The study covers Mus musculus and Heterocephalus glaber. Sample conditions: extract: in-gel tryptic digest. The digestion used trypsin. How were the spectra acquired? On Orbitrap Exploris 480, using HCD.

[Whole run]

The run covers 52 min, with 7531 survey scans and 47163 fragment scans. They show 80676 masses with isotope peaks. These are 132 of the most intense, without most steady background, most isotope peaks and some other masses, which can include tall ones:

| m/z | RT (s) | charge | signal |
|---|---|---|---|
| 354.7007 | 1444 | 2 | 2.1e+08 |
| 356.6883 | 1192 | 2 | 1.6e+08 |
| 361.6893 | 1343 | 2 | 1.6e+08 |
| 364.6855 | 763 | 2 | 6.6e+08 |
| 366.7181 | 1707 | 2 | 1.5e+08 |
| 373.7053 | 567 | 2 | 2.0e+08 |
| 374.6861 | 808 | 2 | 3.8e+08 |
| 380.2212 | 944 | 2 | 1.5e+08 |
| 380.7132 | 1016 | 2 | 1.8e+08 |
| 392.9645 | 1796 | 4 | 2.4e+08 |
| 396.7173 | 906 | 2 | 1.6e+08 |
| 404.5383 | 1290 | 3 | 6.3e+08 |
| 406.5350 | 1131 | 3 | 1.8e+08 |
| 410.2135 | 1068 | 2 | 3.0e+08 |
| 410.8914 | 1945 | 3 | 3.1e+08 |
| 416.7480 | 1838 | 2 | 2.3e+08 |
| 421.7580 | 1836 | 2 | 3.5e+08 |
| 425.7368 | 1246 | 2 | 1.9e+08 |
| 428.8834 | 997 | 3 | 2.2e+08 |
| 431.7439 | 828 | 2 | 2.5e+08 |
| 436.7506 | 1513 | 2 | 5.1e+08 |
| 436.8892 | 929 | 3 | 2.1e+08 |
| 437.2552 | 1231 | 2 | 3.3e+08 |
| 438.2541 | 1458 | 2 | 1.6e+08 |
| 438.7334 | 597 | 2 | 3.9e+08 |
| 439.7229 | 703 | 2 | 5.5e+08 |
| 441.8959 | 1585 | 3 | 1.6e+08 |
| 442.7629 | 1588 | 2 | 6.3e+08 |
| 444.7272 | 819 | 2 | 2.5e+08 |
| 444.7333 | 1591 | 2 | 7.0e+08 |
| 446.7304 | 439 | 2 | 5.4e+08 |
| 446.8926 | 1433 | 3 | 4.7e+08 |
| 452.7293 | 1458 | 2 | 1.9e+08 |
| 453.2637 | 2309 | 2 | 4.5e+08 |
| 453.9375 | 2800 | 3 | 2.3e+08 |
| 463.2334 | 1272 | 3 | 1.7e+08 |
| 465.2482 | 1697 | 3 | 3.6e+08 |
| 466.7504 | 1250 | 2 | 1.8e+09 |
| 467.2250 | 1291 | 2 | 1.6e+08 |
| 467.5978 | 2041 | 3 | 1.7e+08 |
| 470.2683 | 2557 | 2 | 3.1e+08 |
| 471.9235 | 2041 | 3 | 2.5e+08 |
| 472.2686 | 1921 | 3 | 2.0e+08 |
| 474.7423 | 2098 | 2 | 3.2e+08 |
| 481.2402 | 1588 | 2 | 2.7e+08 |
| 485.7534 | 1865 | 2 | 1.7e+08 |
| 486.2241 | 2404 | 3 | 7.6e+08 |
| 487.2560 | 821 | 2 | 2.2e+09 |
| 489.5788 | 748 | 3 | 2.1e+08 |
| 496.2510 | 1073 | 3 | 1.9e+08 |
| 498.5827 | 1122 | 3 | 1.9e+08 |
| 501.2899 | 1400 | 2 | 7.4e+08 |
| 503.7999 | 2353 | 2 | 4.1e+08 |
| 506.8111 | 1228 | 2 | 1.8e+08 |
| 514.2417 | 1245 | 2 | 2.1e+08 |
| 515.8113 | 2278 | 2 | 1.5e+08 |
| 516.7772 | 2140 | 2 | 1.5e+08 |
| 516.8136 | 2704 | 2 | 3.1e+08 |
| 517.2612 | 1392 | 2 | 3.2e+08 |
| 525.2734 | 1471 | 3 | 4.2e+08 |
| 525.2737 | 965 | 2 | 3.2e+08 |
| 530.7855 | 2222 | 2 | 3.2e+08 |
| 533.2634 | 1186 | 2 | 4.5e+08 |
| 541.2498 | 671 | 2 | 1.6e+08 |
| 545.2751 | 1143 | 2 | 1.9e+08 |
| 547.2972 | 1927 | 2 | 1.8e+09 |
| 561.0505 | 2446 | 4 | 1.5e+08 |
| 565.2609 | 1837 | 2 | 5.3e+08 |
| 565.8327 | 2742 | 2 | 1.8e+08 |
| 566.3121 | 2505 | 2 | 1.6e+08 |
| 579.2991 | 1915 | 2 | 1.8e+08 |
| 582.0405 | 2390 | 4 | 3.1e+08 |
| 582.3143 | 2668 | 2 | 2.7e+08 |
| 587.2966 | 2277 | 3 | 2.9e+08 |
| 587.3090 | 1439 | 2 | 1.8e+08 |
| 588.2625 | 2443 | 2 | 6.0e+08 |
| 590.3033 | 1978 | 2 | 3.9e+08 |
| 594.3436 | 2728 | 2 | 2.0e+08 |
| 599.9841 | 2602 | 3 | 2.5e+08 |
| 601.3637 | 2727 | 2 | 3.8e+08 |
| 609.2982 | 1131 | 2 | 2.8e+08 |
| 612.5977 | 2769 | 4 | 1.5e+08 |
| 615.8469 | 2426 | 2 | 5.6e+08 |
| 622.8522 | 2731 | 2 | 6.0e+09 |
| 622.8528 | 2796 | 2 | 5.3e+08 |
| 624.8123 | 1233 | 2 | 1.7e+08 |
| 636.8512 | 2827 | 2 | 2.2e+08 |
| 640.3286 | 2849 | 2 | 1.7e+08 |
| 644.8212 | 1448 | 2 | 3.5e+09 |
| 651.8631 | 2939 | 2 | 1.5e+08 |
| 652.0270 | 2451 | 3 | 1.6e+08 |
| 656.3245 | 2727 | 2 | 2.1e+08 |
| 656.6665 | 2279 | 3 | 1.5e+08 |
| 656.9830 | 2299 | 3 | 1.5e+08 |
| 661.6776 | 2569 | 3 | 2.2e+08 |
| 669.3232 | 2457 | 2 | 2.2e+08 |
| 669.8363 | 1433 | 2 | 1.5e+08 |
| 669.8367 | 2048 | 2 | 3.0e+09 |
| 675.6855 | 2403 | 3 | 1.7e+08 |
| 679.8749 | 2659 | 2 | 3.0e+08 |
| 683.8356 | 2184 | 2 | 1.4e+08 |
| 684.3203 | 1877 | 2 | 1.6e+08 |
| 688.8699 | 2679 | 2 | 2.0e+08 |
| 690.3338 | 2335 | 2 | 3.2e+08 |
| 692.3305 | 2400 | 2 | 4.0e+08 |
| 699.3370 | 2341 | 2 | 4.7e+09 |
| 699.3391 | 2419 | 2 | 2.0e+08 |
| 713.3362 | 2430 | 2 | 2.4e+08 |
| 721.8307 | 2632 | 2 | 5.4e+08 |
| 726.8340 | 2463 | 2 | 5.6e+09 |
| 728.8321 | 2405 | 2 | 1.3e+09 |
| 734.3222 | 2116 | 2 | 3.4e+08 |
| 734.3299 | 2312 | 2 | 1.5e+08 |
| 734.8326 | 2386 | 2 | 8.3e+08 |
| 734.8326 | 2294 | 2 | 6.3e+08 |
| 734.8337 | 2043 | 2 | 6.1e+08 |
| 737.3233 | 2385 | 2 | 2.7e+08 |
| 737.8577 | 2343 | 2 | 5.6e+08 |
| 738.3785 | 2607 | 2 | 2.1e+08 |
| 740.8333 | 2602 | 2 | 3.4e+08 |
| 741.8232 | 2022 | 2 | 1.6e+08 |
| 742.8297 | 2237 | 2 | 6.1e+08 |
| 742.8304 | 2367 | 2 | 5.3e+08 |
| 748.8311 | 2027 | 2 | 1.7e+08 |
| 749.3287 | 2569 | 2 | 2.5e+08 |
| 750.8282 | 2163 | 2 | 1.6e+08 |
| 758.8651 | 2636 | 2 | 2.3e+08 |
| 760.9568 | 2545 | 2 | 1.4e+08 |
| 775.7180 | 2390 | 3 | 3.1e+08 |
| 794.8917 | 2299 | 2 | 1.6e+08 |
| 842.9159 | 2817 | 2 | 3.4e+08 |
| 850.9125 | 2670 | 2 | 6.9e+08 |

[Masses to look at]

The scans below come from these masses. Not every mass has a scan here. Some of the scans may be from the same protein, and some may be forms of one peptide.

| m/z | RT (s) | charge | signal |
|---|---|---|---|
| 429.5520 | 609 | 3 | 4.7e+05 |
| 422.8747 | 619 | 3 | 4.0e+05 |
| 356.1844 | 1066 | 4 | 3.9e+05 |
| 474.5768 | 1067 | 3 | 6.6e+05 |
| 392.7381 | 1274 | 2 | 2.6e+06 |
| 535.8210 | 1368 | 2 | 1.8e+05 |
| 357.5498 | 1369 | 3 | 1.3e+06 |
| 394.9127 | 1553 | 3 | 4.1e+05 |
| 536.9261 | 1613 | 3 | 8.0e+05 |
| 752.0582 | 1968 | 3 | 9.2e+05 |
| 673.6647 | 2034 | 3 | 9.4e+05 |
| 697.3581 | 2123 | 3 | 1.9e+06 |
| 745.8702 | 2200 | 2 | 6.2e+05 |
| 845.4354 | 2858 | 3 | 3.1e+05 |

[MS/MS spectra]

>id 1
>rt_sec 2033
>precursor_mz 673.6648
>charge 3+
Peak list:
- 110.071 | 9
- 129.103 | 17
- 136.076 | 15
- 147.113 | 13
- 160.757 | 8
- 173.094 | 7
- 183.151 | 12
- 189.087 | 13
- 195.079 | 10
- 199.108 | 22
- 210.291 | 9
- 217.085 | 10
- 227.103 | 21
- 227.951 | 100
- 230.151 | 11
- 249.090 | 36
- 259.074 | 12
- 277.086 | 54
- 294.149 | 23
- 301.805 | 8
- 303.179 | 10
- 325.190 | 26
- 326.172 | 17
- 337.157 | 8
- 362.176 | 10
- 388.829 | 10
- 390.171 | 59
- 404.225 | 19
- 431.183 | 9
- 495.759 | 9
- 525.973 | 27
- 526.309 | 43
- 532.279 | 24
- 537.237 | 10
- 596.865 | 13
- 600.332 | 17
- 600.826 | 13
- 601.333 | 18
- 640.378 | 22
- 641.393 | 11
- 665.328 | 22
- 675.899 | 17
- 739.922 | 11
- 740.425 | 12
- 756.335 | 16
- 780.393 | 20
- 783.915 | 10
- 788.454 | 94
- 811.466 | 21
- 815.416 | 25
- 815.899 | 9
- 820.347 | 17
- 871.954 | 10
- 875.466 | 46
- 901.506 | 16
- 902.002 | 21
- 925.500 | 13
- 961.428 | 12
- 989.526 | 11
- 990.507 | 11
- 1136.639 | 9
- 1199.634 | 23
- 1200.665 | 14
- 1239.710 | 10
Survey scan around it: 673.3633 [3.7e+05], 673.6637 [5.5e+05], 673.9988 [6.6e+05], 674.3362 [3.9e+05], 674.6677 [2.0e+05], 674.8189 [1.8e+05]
Best candidate: M(ox)EIATEEPLNPIKQDM(ox)K (confident)
Peak identities:
y1: 147.113
y2: 294.149
y4: 537.237
y5: 665.328
y7: 875.466
y8: 989.526
y10: 1199.634
y10^2: 600.332
y14^2: 815.416
y15^2: 871.954
b2: 277.086
b3: 390.171
b7: 820.347
y1-H2O: 129.103
y2-CH4SO: 230.151
y5-CH4SO: 601.333
y7-CH4SO: 811.466
b2-H2O: 259.074
b3-CH4SO: 326.172
a2: 249.090
a3: 362.176
PLN internal: 325.190

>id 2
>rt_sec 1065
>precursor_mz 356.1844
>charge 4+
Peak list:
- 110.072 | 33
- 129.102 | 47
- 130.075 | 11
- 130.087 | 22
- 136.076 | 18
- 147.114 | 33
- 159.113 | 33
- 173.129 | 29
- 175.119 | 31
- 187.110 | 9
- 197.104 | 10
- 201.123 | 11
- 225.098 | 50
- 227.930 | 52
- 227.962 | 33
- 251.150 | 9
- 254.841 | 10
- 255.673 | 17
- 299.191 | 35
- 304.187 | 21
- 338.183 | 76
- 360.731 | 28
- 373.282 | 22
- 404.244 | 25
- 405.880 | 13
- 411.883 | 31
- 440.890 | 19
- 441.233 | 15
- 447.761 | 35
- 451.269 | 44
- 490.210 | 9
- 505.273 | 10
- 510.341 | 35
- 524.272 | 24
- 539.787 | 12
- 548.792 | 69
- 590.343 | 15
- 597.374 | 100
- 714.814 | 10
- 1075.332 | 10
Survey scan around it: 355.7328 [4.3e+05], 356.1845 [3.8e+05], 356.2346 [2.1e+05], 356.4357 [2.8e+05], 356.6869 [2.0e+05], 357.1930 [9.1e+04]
Best candidate: TSHSDSSIYIRR (confident)
Peak identities:
y1: 175.119
y4^2: 304.187
y5^2: 360.731
y6^2: 404.244
y7^2: 447.761
y8^2: 505.273
y9^2: 548.792
y10^3: 411.883
y11^3: 440.890
y4-NH3: 590.343
y9-H2O^2: 539.787
imm. H: 110.072
imm. Y: 136.076

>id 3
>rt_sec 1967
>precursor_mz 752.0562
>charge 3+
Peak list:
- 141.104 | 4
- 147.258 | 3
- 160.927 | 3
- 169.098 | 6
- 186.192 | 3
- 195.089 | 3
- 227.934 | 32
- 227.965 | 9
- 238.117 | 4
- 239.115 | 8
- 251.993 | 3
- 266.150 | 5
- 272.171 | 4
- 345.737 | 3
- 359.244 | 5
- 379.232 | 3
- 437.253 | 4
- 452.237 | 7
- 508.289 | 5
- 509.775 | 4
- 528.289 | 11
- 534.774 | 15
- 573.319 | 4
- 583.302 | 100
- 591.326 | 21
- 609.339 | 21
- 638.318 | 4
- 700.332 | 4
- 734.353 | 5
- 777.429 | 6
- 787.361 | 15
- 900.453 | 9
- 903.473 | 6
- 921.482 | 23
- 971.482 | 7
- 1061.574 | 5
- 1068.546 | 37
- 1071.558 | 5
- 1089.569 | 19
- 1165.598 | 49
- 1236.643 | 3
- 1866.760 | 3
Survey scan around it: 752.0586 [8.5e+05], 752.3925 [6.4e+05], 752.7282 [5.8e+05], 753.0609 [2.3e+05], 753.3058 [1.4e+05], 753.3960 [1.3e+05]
Best candidate: HTVVATPASGPAPPALSGDQQPR (confident)
Peak identities:
y2: 272.171
y4: 528.289
y6: 700.332
y7: 787.361
y8: 900.453
y9: 971.482
y10: 1068.546
y10^2: 534.774
y11: 1165.598
y11^2: 583.302
y12: 1236.643
b2: 239.115
b4: 437.253
b5: 508.289
b6: 609.339
b8: 777.429
b10: 921.482
b11^2: 509.775
b12: 1089.569
b6-H2O: 591.326
b10-H2O: 903.473
b10-H2O^2: 452.237
b12-H2O: 1071.558
a12: 1061.574
PA-CO internal: 141.104
PA internal: 169.098
PAP internal: 266.150
PPAL internal: 379.232

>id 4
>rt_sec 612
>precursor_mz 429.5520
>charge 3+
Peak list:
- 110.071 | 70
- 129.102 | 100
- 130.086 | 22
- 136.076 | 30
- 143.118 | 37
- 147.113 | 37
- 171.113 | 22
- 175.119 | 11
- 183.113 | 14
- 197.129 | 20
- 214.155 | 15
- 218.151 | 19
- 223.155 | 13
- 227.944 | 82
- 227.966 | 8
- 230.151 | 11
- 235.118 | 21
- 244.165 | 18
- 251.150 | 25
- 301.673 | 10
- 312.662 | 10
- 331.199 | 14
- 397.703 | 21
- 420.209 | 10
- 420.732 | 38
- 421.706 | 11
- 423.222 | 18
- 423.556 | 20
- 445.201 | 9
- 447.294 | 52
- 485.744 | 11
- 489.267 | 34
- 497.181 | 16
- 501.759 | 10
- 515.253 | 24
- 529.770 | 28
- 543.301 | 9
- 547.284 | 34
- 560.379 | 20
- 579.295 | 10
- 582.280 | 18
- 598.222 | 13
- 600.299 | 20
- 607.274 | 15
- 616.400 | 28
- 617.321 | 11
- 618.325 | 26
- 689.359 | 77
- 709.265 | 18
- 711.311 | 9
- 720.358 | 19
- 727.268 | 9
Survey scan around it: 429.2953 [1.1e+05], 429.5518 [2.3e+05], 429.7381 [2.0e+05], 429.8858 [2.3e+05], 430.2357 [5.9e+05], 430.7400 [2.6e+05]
Best candidate: HPM(ox)DTEITKAK (fairly confident)
Peak identities:
y1: 147.113
y2: 218.151
y4: 447.294
y5: 560.379
b2: 235.118
b4: 497.181
b5: 598.222
b6: 727.268
y1-H2O: 129.102
y1-NH3: 130.086
b6-H2O: 709.265
precursor-H2O^3: 423.556
imm. H: 110.071

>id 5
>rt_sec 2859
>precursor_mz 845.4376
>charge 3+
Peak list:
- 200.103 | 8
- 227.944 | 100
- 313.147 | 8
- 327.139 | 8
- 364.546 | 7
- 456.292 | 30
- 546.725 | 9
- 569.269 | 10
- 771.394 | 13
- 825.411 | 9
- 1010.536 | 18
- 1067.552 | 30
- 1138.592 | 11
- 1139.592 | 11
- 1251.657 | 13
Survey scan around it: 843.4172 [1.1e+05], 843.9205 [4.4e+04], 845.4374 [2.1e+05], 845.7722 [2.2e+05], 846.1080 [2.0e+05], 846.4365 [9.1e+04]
Best candidate: (ac)-AAQQQSLEGVTQLAGPAAEADPLAR (fairly confident)
Peak identities:
y4: 456.292
y7: 771.394
y10: 1010.536
y11: 1067.552
y12: 1138.592
y13: 1251.657
b3: 313.147
b5: 569.269
y8-NH3: 825.411
AQ internal: 200.103
y12 13C: 1139.592

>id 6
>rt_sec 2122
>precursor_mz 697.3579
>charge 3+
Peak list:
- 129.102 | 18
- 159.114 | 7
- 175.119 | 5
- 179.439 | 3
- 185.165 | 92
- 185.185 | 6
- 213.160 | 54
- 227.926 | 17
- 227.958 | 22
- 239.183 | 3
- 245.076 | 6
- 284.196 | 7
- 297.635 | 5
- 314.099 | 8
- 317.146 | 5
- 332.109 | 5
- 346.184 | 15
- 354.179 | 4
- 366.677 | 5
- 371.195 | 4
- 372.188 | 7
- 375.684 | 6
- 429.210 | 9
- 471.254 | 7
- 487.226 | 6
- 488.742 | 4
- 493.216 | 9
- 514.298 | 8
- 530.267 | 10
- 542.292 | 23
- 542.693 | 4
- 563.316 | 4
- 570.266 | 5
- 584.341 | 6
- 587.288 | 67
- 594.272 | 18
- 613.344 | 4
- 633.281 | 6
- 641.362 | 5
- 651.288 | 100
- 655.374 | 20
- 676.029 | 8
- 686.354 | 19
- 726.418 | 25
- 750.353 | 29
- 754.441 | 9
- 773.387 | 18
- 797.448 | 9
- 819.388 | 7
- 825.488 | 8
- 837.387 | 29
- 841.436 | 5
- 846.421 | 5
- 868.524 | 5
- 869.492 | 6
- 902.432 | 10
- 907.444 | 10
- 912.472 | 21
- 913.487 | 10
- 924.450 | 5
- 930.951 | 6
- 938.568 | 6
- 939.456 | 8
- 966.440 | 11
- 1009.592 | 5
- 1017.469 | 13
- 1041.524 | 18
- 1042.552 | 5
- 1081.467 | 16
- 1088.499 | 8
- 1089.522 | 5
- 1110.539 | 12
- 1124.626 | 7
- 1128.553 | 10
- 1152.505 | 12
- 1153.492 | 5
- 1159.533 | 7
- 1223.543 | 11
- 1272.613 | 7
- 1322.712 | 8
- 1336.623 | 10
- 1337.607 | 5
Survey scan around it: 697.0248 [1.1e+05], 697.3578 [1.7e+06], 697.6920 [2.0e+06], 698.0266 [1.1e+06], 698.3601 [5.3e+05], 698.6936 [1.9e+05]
Best candidate: IVAN(deam)GKGILAADESVGTM(ox)GNR (confident)
Peak identities:
y1: 175.119
y3: 346.184
y4: 493.216
y5: 594.272
y5^2: 297.635
y6: 651.288
y7: 750.353
y7^2: 375.684
y8: 837.387
y9: 966.440
y10: 1081.467
y11: 1152.505
y12: 1223.543
y13: 1336.623
y17^2: 846.421
y19^2: 939.456
b2: 213.160
b3: 284.196
b6: 584.341
b7: 641.362
b8: 754.441
b10: 938.568
b11: 1009.592
b12: 1124.626
y5-CH4SO: 530.267
y6-CH4SO: 587.288
y6-H2O: 633.281
y6-H2O^2: 317.146
y7-CH4SO: 686.354
y7-H2O^2: 366.677
y8-CH4SO: 773.387
y8-H2O: 819.388
y9-CH4SO: 902.432
y11-CH4SO: 1088.499
y12-CH4SO: 1159.533
y13-CH4SO: 1272.613
y19-NH3^2: 930.951
b14-H2O: 1322.712
a2: 185.165
precursor-CH4SO^3: 676.029
DE internal: 245.076
DES-H2O internal: 314.099
DES internal: 332.109
LAAD internal: 371.195
AN(deam)GK internal: 372.188

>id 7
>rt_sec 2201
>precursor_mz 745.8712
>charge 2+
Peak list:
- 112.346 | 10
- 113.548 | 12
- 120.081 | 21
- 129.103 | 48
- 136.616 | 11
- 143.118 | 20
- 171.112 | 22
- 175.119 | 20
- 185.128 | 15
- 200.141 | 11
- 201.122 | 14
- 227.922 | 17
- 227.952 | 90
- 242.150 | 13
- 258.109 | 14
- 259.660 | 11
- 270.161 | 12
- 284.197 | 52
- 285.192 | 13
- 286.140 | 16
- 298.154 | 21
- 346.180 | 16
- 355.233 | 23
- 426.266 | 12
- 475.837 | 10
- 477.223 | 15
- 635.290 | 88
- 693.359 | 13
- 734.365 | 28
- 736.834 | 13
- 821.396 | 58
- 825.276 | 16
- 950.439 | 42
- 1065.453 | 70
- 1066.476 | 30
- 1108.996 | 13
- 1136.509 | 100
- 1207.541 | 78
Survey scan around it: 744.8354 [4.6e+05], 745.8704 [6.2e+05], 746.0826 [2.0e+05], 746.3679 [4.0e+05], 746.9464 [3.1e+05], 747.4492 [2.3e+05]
Best candidate: GILAADESVGTMGNR (confident)
Peak identities:
y1: 175.119
y3: 346.180
y4: 477.223
y6: 635.290
y7: 734.365
y8: 821.396
y9: 950.439
y10: 1065.453
y11: 1136.509
y12: 1207.541
b2: 171.112
b3: 284.197
b4: 355.233
b5: 426.266
a2: 143.118
LA internal: 185.128
AAD internal: 258.109

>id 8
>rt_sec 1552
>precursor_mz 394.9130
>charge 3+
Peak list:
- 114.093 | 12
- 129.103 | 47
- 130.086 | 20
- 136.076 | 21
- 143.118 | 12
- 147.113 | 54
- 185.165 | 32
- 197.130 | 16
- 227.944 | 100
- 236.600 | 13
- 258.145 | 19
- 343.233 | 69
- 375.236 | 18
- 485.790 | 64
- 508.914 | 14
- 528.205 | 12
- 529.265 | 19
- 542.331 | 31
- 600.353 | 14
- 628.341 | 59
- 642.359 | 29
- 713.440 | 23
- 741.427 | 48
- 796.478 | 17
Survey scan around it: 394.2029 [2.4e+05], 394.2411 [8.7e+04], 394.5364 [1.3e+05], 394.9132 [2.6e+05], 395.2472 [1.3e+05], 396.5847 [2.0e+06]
Best candidate: VLSRGEVVPVK (fairly confident)
Peak identities:
y1: 147.113
y3: 343.233
y9^2: 485.790
y10^2: 542.331
b6: 642.359
b7: 741.427
y1-H2O: 129.103
y1-NH3: 130.086
a2: 185.165
VP internal: 197.130

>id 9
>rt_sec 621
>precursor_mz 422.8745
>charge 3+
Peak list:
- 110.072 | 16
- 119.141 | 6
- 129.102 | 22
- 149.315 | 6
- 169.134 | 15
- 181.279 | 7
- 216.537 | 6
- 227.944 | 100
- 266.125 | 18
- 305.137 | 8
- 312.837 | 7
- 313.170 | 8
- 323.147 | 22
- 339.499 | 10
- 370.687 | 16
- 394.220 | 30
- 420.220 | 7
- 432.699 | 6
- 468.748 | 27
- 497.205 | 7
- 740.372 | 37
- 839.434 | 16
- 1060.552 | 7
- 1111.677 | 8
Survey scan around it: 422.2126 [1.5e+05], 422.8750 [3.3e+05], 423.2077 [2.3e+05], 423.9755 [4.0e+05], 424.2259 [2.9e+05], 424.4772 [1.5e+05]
Best candidate: ESNPVGSHQSPK (fairly confident)
Peak identities:
y7: 740.372
y7^2: 370.687
y8: 839.434
y8^2: 420.220
y9^2: 468.748
y1-H2O: 129.102
imm. H: 110.072

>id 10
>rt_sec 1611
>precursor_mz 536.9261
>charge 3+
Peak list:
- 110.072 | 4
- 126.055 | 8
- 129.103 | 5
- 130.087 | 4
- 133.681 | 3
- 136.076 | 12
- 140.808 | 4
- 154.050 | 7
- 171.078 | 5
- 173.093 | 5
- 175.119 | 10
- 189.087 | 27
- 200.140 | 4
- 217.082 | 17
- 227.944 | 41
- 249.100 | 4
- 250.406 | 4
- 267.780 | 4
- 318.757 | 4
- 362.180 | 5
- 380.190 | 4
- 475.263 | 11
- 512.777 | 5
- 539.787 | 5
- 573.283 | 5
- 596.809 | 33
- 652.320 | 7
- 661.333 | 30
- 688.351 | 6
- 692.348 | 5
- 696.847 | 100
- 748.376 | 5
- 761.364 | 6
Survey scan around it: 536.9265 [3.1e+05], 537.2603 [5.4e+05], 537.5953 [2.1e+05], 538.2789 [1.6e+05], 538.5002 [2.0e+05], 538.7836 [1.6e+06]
Best candidate: SEAENEALREYAAR (confident)
Peak identities:
y1: 175.119
y8^2: 475.263
y9^2: 539.787
y10^2: 596.809
y11^2: 661.333
y12^2: 696.847
y13^2: 761.364
b2: 217.082
y6-NH3: 748.376
y11-H2O^2: 652.320
a2: 189.087
imm. Y: 136.076

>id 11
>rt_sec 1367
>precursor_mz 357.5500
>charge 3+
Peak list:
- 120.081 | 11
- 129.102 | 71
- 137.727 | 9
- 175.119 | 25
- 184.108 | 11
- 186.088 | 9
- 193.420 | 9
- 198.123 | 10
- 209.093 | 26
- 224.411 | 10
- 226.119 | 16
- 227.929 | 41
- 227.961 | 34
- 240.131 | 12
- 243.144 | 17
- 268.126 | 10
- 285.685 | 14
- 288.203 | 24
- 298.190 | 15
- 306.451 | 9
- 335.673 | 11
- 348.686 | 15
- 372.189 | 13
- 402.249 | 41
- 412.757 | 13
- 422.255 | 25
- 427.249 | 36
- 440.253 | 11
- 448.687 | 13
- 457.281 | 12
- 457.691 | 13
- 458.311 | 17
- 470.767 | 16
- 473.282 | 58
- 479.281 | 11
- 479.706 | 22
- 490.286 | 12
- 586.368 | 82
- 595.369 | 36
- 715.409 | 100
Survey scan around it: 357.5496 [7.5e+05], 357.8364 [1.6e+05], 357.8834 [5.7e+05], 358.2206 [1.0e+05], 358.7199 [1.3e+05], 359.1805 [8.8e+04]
Best candidate: INKELANIR (confident)
Peak identities:
y1: 175.119
y2: 288.203
y3: 402.249
y4: 473.282
y5: 586.368
y6: 715.409
y7^2: 422.255
y8^2: 479.281
y8-NH3^2: 470.767
b8-NH3^2: 440.253
AN internal: 186.088
NK internal: 243.144
NKE internal: 372.189

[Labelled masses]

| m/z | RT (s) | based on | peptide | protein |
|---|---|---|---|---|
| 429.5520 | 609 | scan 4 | HPM(ox)DTEITKAK | Ap2a2 |
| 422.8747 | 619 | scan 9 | ESNPVGSHQSPK | Clmn |
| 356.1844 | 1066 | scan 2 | TSHSDSSIYIRR | Clmn |
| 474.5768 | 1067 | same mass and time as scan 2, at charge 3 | TSHSDSSIYIRR | Clmn |
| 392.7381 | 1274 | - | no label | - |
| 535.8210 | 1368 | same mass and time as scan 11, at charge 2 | INKELANIR | Ap2a2 (or a close relative) |
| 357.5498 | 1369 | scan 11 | INKELANIR | Ap2a2 (or a close relative) |
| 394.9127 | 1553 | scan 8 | VLSRGEVVPVK | PPA2 |
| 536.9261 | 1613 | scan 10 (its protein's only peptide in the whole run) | SEAENEALREYAAR | Clec3b (rests on one peptide) |
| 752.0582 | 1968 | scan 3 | HTVVATPASGPAPPALSGDQQPR | Clmn |
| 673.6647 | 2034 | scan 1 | M(ox)EIATEEPLNPIKQDM(ox)K | PPA2 |
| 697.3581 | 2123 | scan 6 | IVAN(deam)GKGILAADESVGTM(ox)GNR | Aldob |
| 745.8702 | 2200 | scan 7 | GILAADESVGTMGNR | Aldob |
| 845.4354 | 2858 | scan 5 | (ac)-AAQQQSLEGVTQLAGPAAEADPLAR | Rnf114 |

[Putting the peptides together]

- Scans 1 and 8: 2 peptides of inorganic diphosphatase (PPA2, A0A0P6J0N1, Heterocephalus glaber). These scans cover residues 102-118 and 173-183 of its 331 residues.
- Scans 2, 3 and 9: 3 peptides of Calmin (Clmn, A0AAX6QNZ5, Heterocephalus glaber). These scans cover residues 780-802, 806-817 and 881-892 of its 1010 residues.
- Scans 4 and 11: 2 peptides of AP-2 complex subunit alpha-2 (Ap2a2, P17427, Mus musculus). These scans cover residues 33-41 and 858-868 of its 938 residues. 1 of the peptides could also come from a close relative.
- Scans 6 and 7: 2 peptides of Fructose-bisphosphate aldolase B (Aldob, Q91Y97, Mus musculus). These scans cover residues 23-43 of its 364 residues.